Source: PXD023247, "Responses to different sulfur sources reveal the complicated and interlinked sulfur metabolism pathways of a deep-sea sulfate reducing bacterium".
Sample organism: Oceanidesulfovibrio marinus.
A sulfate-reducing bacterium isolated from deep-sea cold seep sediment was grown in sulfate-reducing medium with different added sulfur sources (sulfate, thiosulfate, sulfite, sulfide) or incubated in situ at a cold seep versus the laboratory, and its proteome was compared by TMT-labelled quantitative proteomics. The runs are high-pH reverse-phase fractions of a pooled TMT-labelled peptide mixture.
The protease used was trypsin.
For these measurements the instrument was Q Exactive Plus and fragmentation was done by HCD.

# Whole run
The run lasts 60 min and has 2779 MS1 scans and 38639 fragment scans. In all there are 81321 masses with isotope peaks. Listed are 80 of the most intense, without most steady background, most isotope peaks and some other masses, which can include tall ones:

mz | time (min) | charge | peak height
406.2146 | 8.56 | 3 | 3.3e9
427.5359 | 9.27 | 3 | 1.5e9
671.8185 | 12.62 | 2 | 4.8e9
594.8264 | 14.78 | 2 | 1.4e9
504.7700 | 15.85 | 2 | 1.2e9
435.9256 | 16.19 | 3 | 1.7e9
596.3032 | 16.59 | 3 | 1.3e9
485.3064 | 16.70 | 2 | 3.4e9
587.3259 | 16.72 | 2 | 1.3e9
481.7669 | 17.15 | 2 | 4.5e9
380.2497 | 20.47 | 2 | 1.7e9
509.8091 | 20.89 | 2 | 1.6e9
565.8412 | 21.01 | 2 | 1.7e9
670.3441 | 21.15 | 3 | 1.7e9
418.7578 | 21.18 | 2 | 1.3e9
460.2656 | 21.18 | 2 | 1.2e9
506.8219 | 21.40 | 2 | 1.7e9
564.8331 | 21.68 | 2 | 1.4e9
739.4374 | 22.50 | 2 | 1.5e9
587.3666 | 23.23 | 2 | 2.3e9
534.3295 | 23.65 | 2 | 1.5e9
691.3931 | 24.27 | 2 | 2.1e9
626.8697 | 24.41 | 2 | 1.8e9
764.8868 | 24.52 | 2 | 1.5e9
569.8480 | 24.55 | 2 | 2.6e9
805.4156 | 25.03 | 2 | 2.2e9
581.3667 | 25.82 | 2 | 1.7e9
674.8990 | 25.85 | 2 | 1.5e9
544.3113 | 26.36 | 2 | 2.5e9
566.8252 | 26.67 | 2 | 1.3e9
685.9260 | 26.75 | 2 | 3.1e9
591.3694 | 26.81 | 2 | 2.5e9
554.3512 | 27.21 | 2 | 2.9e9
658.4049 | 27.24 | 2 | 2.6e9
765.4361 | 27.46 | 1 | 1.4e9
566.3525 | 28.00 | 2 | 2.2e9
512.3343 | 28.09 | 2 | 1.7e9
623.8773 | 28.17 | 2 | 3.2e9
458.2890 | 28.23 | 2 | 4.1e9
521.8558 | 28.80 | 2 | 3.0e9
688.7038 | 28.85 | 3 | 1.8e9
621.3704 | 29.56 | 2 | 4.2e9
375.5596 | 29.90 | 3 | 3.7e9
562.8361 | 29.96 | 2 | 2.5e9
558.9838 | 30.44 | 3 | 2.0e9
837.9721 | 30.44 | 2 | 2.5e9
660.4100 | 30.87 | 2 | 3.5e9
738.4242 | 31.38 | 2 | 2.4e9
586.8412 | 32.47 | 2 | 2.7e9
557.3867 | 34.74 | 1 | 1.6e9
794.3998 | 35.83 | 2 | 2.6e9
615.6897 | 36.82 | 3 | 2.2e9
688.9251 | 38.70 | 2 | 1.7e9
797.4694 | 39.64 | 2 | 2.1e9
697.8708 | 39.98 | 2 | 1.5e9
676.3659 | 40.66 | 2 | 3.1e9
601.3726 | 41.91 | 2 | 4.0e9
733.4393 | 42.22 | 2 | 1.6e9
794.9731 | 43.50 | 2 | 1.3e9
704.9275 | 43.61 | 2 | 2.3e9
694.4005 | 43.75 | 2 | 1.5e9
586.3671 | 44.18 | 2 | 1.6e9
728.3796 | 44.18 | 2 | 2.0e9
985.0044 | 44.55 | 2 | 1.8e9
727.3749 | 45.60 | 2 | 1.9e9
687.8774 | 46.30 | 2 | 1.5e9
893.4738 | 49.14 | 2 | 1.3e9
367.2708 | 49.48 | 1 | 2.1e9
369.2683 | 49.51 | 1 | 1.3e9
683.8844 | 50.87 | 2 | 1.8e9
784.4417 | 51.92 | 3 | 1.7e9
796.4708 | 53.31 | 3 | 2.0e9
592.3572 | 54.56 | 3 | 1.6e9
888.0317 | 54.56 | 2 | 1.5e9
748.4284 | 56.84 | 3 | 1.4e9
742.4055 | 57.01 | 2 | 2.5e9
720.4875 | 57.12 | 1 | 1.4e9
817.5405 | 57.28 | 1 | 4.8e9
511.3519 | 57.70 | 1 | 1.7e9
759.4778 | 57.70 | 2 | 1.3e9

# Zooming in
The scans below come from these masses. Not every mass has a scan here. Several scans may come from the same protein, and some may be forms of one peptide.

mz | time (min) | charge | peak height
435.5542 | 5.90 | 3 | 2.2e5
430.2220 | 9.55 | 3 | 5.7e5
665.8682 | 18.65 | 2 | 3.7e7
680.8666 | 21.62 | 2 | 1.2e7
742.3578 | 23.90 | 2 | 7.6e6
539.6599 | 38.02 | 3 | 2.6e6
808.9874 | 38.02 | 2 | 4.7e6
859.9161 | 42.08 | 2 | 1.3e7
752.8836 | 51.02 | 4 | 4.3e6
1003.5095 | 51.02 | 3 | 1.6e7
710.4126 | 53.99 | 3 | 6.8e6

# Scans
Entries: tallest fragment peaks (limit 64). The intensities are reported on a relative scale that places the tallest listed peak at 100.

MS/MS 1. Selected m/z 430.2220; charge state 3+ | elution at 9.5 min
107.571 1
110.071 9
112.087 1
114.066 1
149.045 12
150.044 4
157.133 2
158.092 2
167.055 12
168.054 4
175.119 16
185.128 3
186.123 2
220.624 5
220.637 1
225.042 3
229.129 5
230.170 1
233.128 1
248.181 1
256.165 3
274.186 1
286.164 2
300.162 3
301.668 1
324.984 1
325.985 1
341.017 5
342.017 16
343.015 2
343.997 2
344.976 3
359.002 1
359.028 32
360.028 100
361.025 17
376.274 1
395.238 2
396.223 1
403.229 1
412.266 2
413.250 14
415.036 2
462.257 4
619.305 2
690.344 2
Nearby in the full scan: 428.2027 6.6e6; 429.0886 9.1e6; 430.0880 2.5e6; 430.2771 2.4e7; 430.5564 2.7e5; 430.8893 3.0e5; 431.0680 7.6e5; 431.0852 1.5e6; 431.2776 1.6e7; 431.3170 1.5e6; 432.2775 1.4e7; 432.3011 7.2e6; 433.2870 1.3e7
ID: [+229.1629]-TMHATDEVR [probable]
Peak labels:
107.571 1 unassigned
110.071 9 Imm-H
112.087 1 Imm-R-17
114.066 1 unassigned
149.045 12 unassigned
150.044 4 unassigned
157.133 2 unassigned
158.092 2 y1-17
167.055 12 unassigned
168.054 4 unassigned
175.119 16 y1
185.128 3 unassigned
186.123 2 unassigned
220.624 5 unassigned
220.637 1 unassigned
225.042 3 unassigned
229.129 5 unassigned
230.170 1 intact tag
233.128 1 unassigned
248.181 1 unassigned
256.165 3 unassigned
274.186 1 y2
286.164 2 unassigned
300.162 3 b3(2+)
301.668 1 unassigned
324.984 1 unassigned
325.985 1 unassigned
341.017 5 unassigned
342.017 16 unassigned
343.015 2 unassigned
343.997 2 unassigned
344.976 3 unassigned
359.002 1 unassigned
359.028 32 unassigned
360.028 100 unassigned
361.025 17 unassigned
376.274 1 unassigned
395.238 2 unassigned
396.223 1 unassigned
403.229 1 y3
412.266 2 unassigned
413.250 14 unassigned
415.036 2 unassigned
462.257 4 b2
619.305 2 y5
690.344 2 y6

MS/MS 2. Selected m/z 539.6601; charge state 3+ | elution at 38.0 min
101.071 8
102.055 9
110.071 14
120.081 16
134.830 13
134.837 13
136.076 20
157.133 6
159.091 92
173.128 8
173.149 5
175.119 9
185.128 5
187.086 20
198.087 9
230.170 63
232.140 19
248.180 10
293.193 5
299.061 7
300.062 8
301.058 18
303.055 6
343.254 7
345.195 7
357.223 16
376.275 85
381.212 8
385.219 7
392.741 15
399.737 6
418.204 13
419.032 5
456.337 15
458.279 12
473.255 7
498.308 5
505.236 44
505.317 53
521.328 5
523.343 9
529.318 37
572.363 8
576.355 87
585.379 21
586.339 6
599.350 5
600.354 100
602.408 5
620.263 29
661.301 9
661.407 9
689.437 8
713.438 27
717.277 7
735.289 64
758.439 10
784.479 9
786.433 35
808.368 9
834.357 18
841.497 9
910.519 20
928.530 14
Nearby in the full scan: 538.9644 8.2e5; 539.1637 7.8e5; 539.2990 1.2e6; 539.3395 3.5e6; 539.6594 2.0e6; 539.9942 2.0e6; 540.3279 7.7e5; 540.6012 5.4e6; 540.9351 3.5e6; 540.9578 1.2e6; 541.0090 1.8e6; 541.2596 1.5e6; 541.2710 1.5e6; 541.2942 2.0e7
ID: [+229.1629]-ILEQAGSIAEK[+229.1629] [confident]
Peak labels:
101.071 8 Imm-Q
102.055 9 Imm-E
110.071 14 unassigned
120.081 16 unassigned
134.830 13 unassigned
134.837 13 unassigned
136.076 20 unassigned
157.133 6 unassigned
159.091 92 unassigned
173.128 8 unassigned
173.149 5 unassigned
175.119 9 unassigned
185.128 5 unassigned
187.086 20 unassigned
198.087 9 unassigned
230.170 63 intact tag
232.140 19 unassigned
248.180 10 unassigned
293.193 5 unassigned
299.061 7 unassigned
300.062 8 unassigned
301.058 18 unassigned
303.055 6 unassigned
343.254 7 b1
345.195 7 unassigned
357.223 16 unassigned
376.275 85 y1
381.212 8 unassigned
385.219 7 unassigned
392.741 15 unassigned
399.737 6 unassigned
418.204 13 unassigned
419.032 5 unassigned
456.337 15 b2
458.279 12 unassigned
473.255 7 unassigned
498.308 5 unassigned
505.236 44 unassigned
505.317 53 y2
521.328 5 unassigned
523.343 9 unassigned
529.318 37 unassigned
572.363 8 unassigned
576.355 87 y3
585.379 21 b3
586.339 6 unassigned
599.350 5 unassigned
600.354 100 unassigned
602.408 5 unassigned
620.263 29 unassigned
661.301 9 unassigned
661.407 9 unassigned
689.437 8 y4
713.438 27 b4
717.277 7 unassigned
735.289 64 unassigned
758.439 10 unassigned
784.479 9 b5
786.433 35 unassigned
808.368 9 unassigned
834.357 18 unassigned
841.497 9 b6
910.519 20 b7-18
928.530 14 b7
Probable second peptide in the scan: [+229.1629]-DIAAWVDDSGEGR, 3+, precursor 540.60. Ions: 175.12 y1, 232.14 y2, 418.20 y4, 458.28 b2, 505.24 y5, 529.32 b3, 600.35 b4, 620.26 y6, 735.29 y7, 786.43 b5, 834.36 y8

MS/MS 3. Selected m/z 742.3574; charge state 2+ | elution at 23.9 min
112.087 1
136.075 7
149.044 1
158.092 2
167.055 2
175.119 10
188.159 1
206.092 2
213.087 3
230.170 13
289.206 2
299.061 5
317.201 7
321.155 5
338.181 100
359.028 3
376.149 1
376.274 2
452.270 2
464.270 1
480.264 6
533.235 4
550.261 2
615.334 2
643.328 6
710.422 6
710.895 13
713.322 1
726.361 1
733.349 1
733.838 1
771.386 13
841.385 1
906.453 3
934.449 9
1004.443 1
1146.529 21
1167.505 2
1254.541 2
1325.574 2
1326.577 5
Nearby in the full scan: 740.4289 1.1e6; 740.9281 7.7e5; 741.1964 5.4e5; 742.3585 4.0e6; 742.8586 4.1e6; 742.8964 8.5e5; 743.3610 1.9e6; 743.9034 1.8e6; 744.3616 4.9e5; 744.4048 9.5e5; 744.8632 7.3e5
ID: [+229.1629]-SYYQYPDYR [confident]
Peak labels:
112.087 1 Imm-R-17
136.075 7 Imm-Y
149.044 1 unassigned
158.092 2 y1-17
167.055 2 unassigned
175.119 10 y1
188.159 1 unassigned
206.092 2 unassigned
213.087 3 PD internal
230.170 13 intact tag
289.206 2 a1
299.061 5 unassigned
317.201 7 b1
321.155 5 y2-17
338.181 100 y2
359.028 3 unassigned
376.149 1 YPD internal
376.274 2 unassigned
452.270 2 a2
464.270 1 unassigned
480.264 6 b2
533.235 4 y4-17
550.261 2 y4
615.334 2 a3
643.328 6 b3
710.422 6 unassigned
710.895 13 unassigned
713.322 1 y5
726.361 1 unassigned
733.349 1 precursor-18(2+)
733.838 1 precursor-17(2+)
771.386 13 b4
841.385 1 y6
906.453 3 a5
934.449 9 b5
1004.443 1 y7
1146.529 21 b7
1167.505 2 y8
1254.541 2 unassigned
1325.574 2 unassigned
1326.577 5 unassigned

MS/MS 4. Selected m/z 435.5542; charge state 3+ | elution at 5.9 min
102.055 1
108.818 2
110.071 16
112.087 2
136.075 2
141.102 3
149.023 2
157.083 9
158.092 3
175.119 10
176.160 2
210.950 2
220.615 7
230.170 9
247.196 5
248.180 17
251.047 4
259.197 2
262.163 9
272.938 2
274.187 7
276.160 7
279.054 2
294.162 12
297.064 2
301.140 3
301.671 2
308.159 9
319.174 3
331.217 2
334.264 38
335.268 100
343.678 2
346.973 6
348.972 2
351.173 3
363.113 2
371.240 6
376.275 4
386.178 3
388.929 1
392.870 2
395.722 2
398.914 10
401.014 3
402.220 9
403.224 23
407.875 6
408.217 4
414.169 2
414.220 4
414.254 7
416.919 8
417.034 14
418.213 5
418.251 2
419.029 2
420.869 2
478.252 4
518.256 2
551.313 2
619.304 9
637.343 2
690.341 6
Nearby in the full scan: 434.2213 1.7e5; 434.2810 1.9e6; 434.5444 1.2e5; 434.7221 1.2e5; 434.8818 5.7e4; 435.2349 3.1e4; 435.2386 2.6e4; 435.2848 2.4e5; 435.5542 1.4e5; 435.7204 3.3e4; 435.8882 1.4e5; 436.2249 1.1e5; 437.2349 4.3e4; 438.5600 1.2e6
Against scan 1, the neutral mass is about 16.00 Da heavier. The peaks in common include that scan's y1, y2, y5 and y6. Moved by the same mass, divided by the ion's charge: scan 1's b2 to 478.25, b3(2+) to 308.16.
ID: [+229.1629]-TM[+15.9949]HATDEVR [confident]
Peak labels:
102.055 1 Imm-E
108.818 2 unassigned
110.071 16 Imm-H
112.087 2 Imm-R-17
136.075 2 unassigned
141.102 3 unassigned
149.023 2 unassigned
157.083 9 unassigned
158.092 3 y1-17
175.119 10 y1
176.160 2 unassigned
210.950 2 unassigned
220.615 7 unassigned
230.170 9 intact tag
247.196 5 unassigned
248.180 17 unassigned
251.047 4 unassigned
259.197 2 unassigned
262.163 9 unassigned
272.938 2 unassigned
274.187 7 y2
276.160 7 unassigned
279.054 2 unassigned
294.162 12 unassigned
297.064 2 unassigned
301.140 3 unassigned
301.671 2 unassigned
308.159 9 b3(2+)
319.174 3 unassigned
331.217 2 b1
334.264 38 unassigned
335.268 100 unassigned
343.678 2 b4(2+)
346.973 6 unassigned
348.972 2 unassigned
351.173 3 unassigned
363.113 2 unassigned
371.240 6 unassigned
376.275 4 unassigned
386.178 3 unassigned
388.929 1 unassigned
392.870 2 unassigned
395.722 2 unassigned
398.914 10 unassigned
401.014 3 unassigned
402.220 9 unassigned
403.224 23 unassigned
407.875 6 unassigned
408.217 4 unassigned
414.169 2 unassigned
414.220 4 precursor-64(3+)
414.254 7 b2-64
416.919 8 unassigned
417.034 14 unassigned
418.213 5 unassigned
418.251 2 unassigned
419.029 2 unassigned
420.869 2 unassigned
478.252 4 b2
518.256 2 y4
551.313 2 b3-64
619.304 9 y5
637.343 2 unassigned
690.341 6 y6

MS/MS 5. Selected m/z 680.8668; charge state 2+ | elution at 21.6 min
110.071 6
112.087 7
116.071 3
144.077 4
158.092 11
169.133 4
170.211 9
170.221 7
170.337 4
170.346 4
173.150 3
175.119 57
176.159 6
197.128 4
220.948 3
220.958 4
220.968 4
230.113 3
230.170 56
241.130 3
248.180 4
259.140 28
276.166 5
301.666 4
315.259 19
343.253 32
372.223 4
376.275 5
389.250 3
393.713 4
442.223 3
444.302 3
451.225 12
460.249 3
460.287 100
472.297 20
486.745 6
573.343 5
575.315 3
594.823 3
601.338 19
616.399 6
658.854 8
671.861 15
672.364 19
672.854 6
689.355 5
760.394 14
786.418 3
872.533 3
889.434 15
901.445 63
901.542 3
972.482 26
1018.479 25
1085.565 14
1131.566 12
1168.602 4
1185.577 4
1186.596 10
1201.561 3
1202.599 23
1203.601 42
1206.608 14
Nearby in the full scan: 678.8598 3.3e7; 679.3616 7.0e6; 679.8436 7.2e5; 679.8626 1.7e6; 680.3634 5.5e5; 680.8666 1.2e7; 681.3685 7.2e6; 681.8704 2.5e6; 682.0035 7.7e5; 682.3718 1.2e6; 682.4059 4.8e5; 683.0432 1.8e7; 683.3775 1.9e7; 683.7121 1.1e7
ID: [+229.1629]-IEEANDAITR [confident]
Peak labels:
110.071 6 unassigned
112.087 7 Imm-R-17
116.071 3 unassigned
144.077 4 unassigned
158.092 11 y1-17
169.133 4 unassigned
170.211 9 unassigned
170.221 7 unassigned
170.337 4 unassigned
170.346 4 unassigned
173.150 3 unassigned
175.119 57 y1
176.159 6 unassigned
197.128 4 unassigned
220.948 3 unassigned
220.958 4 unassigned
220.968 4 unassigned
230.113 3 unassigned
230.170 56 intact tag
241.130 3 unassigned
248.180 4 unassigned
259.140 28 y2-17
276.166 5 y2
301.666 4 unassigned
315.259 19 a1
343.253 32 b1
372.223 4 y3-17
376.275 5 unassigned
389.250 3 y3
393.713 4 unassigned
442.223 3 unassigned
444.302 3 a2
451.225 12 unassigned
460.249 3 unassigned
460.287 100 y4
472.297 20 b2
486.745 6 unassigned
573.343 5 a3
575.315 3 y5
594.823 3 unassigned
601.338 19 b3
616.399 6 unassigned
658.854 8 unassigned
671.861 15 precursor-18(2+)
672.364 19 precursor-18(2+) M+1
672.854 6 unassigned
689.355 5 y6
760.394 14 y7
786.418 3 b5
872.533 3 unassigned
889.434 15 y8
901.445 63 b6
901.542 3 unassigned
972.482 26 b7
1018.479 25 y9
1085.565 14 b8
1131.566 12 unassigned
1168.602 4 b9-18
1185.577 4 unassigned
1186.596 10 unassigned
1201.561 3 unassigned
1202.599 23 unassigned
1203.601 42 unassigned
1206.608 14 unassigned

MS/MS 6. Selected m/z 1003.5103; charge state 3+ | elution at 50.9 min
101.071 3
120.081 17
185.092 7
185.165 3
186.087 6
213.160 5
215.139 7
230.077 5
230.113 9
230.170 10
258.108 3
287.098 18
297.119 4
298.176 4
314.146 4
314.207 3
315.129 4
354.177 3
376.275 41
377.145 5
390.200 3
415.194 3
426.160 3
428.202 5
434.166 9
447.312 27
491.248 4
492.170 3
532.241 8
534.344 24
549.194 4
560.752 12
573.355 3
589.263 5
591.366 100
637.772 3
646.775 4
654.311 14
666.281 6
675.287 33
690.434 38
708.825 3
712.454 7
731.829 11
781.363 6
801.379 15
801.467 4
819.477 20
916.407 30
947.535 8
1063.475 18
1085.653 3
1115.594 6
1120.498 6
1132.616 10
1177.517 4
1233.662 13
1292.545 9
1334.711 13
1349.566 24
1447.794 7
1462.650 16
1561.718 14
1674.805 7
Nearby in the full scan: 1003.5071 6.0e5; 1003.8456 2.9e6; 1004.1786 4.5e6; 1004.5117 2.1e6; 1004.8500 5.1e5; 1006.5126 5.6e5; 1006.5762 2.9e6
ID: [+229.1629]-C[+57.0215]TYFDFGGDGLVLTTQGQEVGSAK[+229.1629] [confident]
Peak labels:
101.071 3 Imm-Q
120.081 17 Imm-F
185.092 7 unassigned
185.165 3 LV-28 internal
186.087 6 QG internal
213.160 5 LV internal
215.139 7 LT internal
230.077 5 GGD internal
230.113 9 TQ internal
230.170 10 intact tag
258.108 3 QE internal
287.098 18 GGDG internal
297.119 4 GQE-18 internal
298.176 4 unassigned
314.146 4 QGQ internal
314.207 3 VLT internal
315.129 4 GQE internal
354.177 3 unassigned
376.275 41 y1
377.145 5 DFGG internal
390.200 3 b1
415.194 3 TQGQ internal
426.160 3 unassigned
428.202 5 unassigned
434.166 9 unassigned
447.312 27 y2
491.248 4 b2
492.170 3 unassigned
532.241 8 unassigned
534.344 24 y3
549.194 4 unassigned
560.752 12 unassigned
573.355 3 y4-18
589.263 5 unassigned
591.366 100 y4
637.772 3 unassigned
646.775 4 unassigned
654.311 14 b3
666.281 6 unassigned
675.287 33 unassigned
690.434 38 y5
708.825 3 unassigned
712.454 7 unassigned
731.829 11 unassigned
781.363 6 unassigned
801.379 15 b4
801.467 4 y6-18
819.477 20 y6
916.407 30 b5
947.535 8 y7
1063.475 18 b6
1085.653 3 unassigned
1115.594 6 y9-17
1120.498 6 b7
1132.616 10 y9
1177.517 4 b8
1233.662 13 y10
1292.545 9 b9
1334.711 13 y11
1349.566 24 b10
1447.794 7 y12
1462.650 16 b11
1561.718 14 b12
1674.805 7 b13

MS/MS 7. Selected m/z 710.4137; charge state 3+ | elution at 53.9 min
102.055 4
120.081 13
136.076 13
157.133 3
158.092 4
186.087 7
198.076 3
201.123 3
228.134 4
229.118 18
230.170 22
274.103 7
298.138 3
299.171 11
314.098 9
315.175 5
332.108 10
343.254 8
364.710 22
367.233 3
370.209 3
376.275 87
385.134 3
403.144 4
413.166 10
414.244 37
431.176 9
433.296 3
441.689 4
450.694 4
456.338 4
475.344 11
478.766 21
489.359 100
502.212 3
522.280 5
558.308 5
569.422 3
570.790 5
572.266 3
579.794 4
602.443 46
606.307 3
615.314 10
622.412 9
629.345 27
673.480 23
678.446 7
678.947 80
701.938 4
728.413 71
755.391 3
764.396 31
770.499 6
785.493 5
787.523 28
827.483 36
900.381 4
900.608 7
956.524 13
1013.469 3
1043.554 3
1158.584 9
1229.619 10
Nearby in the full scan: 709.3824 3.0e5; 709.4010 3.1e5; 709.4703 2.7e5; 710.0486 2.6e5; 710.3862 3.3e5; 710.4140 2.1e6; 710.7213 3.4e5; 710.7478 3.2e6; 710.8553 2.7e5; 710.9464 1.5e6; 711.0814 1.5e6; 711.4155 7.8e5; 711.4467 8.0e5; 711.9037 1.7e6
ID: [+229.1629]-DVNAVVESDALNAILK[+229.1629] [confident]
Peak labels:
102.055 4 Imm-E
120.081 13 unassigned
136.076 13 unassigned
157.133 3 unassigned
158.092 4 NA-28 internal
186.087 7 NA internal
198.076 3 unassigned
201.123 3 VE-28 internal
228.134 4 LN internal
229.118 18 VE internal
230.170 22 intact tag
274.103 7 SDA internal
298.138 3 unassigned
299.171 11 ALN internal
314.098 9 ESD-18 internal
315.175 5 unassigned
332.108 10 ESD internal
343.254 8 unassigned
364.710 22 unassigned
367.233 3 unassigned
370.209 3 ALNA internal
376.275 87 y1
385.134 3 unassigned
403.144 4 ESDA internal
413.166 10 unassigned
414.244 37 unassigned
431.176 9 VESD internal
433.296 3 unassigned
441.689 4 unassigned
450.694 4 unassigned
456.338 4 unassigned
475.344 11 unassigned
478.766 21 unassigned
489.359 100 y2
502.212 3 unassigned
522.280 5 unassigned
558.308 5 b3
569.422 3 unassigned
570.790 5 unassigned
572.266 3 unassigned
579.794 4 unassigned
602.443 46 y3
606.307 3 unassigned
615.314 10 unassigned
622.412 9 unassigned
629.345 27 b4
673.480 23 y4
678.446 7 unassigned
678.947 80 unassigned
701.938 4 unassigned
728.413 71 b5
755.391 3 unassigned
764.396 31 unassigned
770.499 6 y5-17
785.493 5 unassigned
787.523 28 y5
827.483 36 b6
900.381 4 unassigned
900.608 7 y6
956.524 13 b7
1013.469 3 unassigned
1043.554 3 b8
1158.584 9 b9
1229.619 10 b10

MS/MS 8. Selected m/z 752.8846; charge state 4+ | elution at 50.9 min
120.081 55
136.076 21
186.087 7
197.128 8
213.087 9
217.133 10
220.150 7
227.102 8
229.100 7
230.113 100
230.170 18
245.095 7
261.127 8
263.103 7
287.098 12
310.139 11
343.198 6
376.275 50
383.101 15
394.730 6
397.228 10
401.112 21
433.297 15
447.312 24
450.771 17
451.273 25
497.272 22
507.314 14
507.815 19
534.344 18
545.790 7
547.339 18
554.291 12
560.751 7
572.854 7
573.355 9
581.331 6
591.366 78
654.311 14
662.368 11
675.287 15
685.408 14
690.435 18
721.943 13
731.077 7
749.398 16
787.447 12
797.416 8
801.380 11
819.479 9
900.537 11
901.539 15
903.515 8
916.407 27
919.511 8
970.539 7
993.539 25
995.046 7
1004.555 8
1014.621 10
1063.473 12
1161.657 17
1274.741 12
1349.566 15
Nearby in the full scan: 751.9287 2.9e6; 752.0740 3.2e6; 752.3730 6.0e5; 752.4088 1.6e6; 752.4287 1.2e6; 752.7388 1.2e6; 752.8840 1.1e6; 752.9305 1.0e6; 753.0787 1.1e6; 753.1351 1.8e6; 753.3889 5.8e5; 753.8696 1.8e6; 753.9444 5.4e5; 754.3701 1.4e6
Same neutral mass as scan 6, at another charge and at about the same time. Shared peaks include that scan's b6, b10, y1, y2, y3, y4, y5 and y6.
ID: [+229.1629]-C[+57.0215]TYFDFGGDGLVLTTQGQEVGSAK[+229.1629] [confident]
Peak labels:
120.081 55 Imm-F
136.076 21 Imm-Y
186.087 7 unassigned
197.128 8 unassigned
213.087 9 unassigned
217.133 10 unassigned
220.150 7 unassigned
227.102 8 unassigned
229.100 7 unassigned
230.113 100 unassigned
230.170 18 intact tag
245.095 7 unassigned
261.127 8 unassigned
263.103 7 unassigned
287.098 12 GGDG internal
310.139 11 unassigned
343.198 6 unassigned
376.275 50 y1
383.101 15 unassigned
394.730 6 unassigned
397.228 10 unassigned
401.112 21 unassigned
433.297 15 unassigned
447.312 24 y2
450.771 17 unassigned
451.273 25 unassigned
497.272 22 unassigned
507.314 14 unassigned
507.815 19 unassigned
534.344 18 y3
545.790 7 unassigned
547.339 18 unassigned
554.291 12 unassigned
560.751 7 unassigned
572.854 7 unassigned
573.355 9 y4-18
581.331 6 unassigned
591.366 78 y4
654.311 14 b3
662.368 11 unassigned
675.287 15 unassigned
685.408 14 unassigned
690.435 18 y5
721.943 13 unassigned
731.077 7 unassigned
749.398 16 unassigned
787.447 12 unassigned
797.416 8 unassigned
801.380 11 b4
819.479 9 y6
900.537 11 unassigned
901.539 15 unassigned
903.515 8 unassigned
916.407 27 b5
919.511 8 unassigned
970.539 7 unassigned
993.539 25 unassigned
995.046 7 unassigned
1004.555 8 y8
1014.621 10 unassigned
1063.473 12 b6
1161.657 17 unassigned
1274.741 12 unassigned
1349.566 15 b10
Probable second peptide in the scan: [+229.1629]-M[+15.9949]ITAGTVPFPMLSDGGGK[+229.1629], 3+, precursor 751.74. Ions: 433.30 y2, 547.34 y4, 662.37 y5, 749.40 y6, 919.51 b7

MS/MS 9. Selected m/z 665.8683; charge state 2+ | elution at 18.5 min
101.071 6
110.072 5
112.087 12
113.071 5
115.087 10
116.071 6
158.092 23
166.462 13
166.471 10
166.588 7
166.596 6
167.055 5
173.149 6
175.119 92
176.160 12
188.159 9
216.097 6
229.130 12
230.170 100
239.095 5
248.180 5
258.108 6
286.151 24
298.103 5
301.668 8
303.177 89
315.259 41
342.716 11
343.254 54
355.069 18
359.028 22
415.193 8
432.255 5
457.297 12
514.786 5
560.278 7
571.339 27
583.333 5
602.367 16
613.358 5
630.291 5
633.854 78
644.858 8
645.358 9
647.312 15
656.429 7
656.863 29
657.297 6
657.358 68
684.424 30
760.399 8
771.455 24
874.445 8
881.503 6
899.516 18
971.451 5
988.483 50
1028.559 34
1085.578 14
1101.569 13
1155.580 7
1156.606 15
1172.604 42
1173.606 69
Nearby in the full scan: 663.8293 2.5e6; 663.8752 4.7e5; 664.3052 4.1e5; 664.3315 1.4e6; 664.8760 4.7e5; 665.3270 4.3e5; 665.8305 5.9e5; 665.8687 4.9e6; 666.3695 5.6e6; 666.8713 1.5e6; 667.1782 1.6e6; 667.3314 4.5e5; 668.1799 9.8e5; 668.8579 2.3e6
ID: [+229.1629]-INNLSQEGAR [confident]
Peak labels:
101.071 6 Imm-Q
110.072 5 unassigned
112.087 12 Imm-R-17
113.071 5 unassigned
115.087 10 unassigned
116.071 6 unassigned
158.092 23 y1-17
166.462 13 unassigned
166.471 10 unassigned
166.588 7 unassigned
166.596 6 unassigned
167.055 5 unassigned
173.149 6 unassigned
175.119 92 y1
176.160 12 unassigned
188.159 9 unassigned
216.097 6 SQ internal
229.130 12 y2-17
230.170 100 intact tag
239.095 5 unassigned
248.180 5 unassigned
258.108 6 QE internal
286.151 24 y3-17
298.103 5 unassigned
301.668 8 unassigned
303.177 89 y3
315.259 41 a1
342.716 11 unassigned
343.254 54 b1
355.069 18 unassigned
359.028 22 unassigned
415.193 8 y4-17
432.255 5 unassigned
457.297 12 b2
514.786 5 unassigned
560.278 7 y5
571.339 27 b3
583.333 5 unassigned
602.367 16 unassigned
613.358 5 unassigned
630.291 5 y6-17
633.854 78 unassigned
644.858 8 unassigned
645.358 9 unassigned
647.312 15 y6
656.429 7 a4
656.863 29 precursor-18(2+)
657.297 6 unassigned
657.358 68 precursor-17(2+)
684.424 30 b4
760.399 8 y7
771.455 24 b5
874.445 8 y8
881.503 6 b6-18
899.516 18 b6
971.451 5 y9-17
988.483 50 y9
1028.559 34 b7
1085.578 14 b8
1101.569 13 unassigned
1155.580 7 unassigned
1156.606 15 b9
1172.604 42 unassigned
1173.606 69 unassigned

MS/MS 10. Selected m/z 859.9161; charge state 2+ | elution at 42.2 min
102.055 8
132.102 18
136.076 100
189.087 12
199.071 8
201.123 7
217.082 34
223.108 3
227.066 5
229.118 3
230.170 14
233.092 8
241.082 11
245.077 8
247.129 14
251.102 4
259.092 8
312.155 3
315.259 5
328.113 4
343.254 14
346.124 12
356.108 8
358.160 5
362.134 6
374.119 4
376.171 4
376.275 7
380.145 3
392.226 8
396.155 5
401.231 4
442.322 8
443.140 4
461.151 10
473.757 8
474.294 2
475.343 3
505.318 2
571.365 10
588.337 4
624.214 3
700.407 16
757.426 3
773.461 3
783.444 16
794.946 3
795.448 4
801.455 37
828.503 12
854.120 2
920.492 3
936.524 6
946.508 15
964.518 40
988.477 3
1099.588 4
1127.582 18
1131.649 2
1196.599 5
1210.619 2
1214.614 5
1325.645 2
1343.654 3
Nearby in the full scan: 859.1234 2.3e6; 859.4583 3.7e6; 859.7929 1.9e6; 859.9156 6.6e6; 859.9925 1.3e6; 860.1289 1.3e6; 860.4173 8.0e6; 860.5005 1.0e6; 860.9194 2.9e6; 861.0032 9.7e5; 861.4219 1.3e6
ID: [+229.1629]-IVEETYYSEEDI [confident]
Peak labels:
102.055 8 Imm-E
132.102 18 y1
136.076 100 Imm-Y
189.087 12 SE-28 internal
199.071 8 SE-18 internal
201.123 7 unassigned
217.082 34 SE internal
223.108 3 YS-28 internal
227.066 5 ED-18 internal
229.118 3 y2-18
230.170 14 intact tag
233.092 8 YS-18 internal
241.082 11 EE-18 internal
245.077 8 ED internal
247.129 14 y2
251.102 4 YS internal
259.092 8 EE internal
312.155 3 unassigned
315.259 5 a1
328.113 4 SEE-18 internal
343.254 14 b1
346.124 12 SEE internal
356.108 8 EED-18 internal
358.160 5 y3-18
362.134 6 YSE-18 internal
374.119 4 EED internal
376.171 4 y3
376.275 7 unassigned
380.145 3 YSE internal
392.226 8 unassigned
396.155 5 unassigned
401.231 4 unassigned
442.322 8 b2
443.140 4 unassigned
461.151 10 SEED internal
473.757 8 unassigned
474.294 2 unassigned
475.343 3 unassigned
505.318 2 unassigned
571.365 10 b3
588.337 4 unassigned
624.214 3 unassigned
700.407 16 b4
757.426 3 unassigned
773.461 3 a5
783.444 16 b5-18
794.946 3 unassigned
795.448 4 unassigned
801.455 37 b5
828.503 12 unassigned
854.120 2 unassigned
920.492 3 unassigned
936.524 6 a6
946.508 15 b6-18
964.518 40 b6
988.477 3 unassigned
1099.588 4 a7
1127.582 18 b7
1131.649 2 unassigned
1196.599 5 b8-18
1210.619 2 unassigned
1214.614 5 b8
1325.645 2 b9-18
1343.654 3 b9

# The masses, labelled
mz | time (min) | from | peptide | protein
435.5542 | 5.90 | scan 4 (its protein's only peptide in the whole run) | [+229.1629]-TM[+15.9949]HATDEVR | Bacteriohemerythrin (A0ABX6NL59) (rests on one peptide)
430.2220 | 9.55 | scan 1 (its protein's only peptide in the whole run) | [+229.1629]-TMHATDEVR | Bacteriohemerythrin (A0ABX6NL59) (rests on one peptide)
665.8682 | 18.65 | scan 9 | [+229.1629]-INNLSQEGAR | Chemotaxis protein (A0A6P1ZE19)
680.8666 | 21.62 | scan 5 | [+229.1629]-IEEANDAITR | Chemotaxis protein (A0A6P1ZE19)
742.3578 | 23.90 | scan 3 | [+229.1629]-SYYQYPDYR | Beta sliding clamp (A0A6P1ZNG6)
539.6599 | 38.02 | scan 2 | [+229.1629]-ILEQAGSIAEK[+229.1629] | Chemotaxis protein (A0A6P1ZE19)
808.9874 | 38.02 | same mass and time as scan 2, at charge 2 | [+229.1629]-ILEQAGSIAEK[+229.1629] | Chemotaxis protein (A0A6P1ZE19)
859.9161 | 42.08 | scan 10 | [+229.1629]-IVEETYYSEEDI | Beta sliding clamp (A0A6P1ZNG6)
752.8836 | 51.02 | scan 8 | [+229.1629]-C[+57.0215]TYFDFGGDGLVLTTQGQEVGSAK[+229.1629] | Beta sliding clamp (A0A6P1ZNG6)
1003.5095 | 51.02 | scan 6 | [+229.1629]-C[+57.0215]TYFDFGGDGLVLTTQGQEVGSAK[+229.1629] | Beta sliding clamp (A0A6P1ZNG6)
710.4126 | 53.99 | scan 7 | [+229.1629]-DVNAVVESDALNAILK[+229.1629] | Chemotaxis protein (A0A6P1ZE19)

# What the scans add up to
- Scans 2, 5, 7 and 9: 4 peptides of Chemotaxis protein (DQK91_13875, A0A6P1ZE19). These scans cover residues 107-122, 601-611, 636-645 and 647-656 of its 783 residues.
- Scans 3, 6, 8 and 10: 3 peptides of Beta sliding clamp (DQK91_03980, A0A6P1ZNG6). These scans cover residues 245-253, 291-314 and 377-388 of its 388 residues.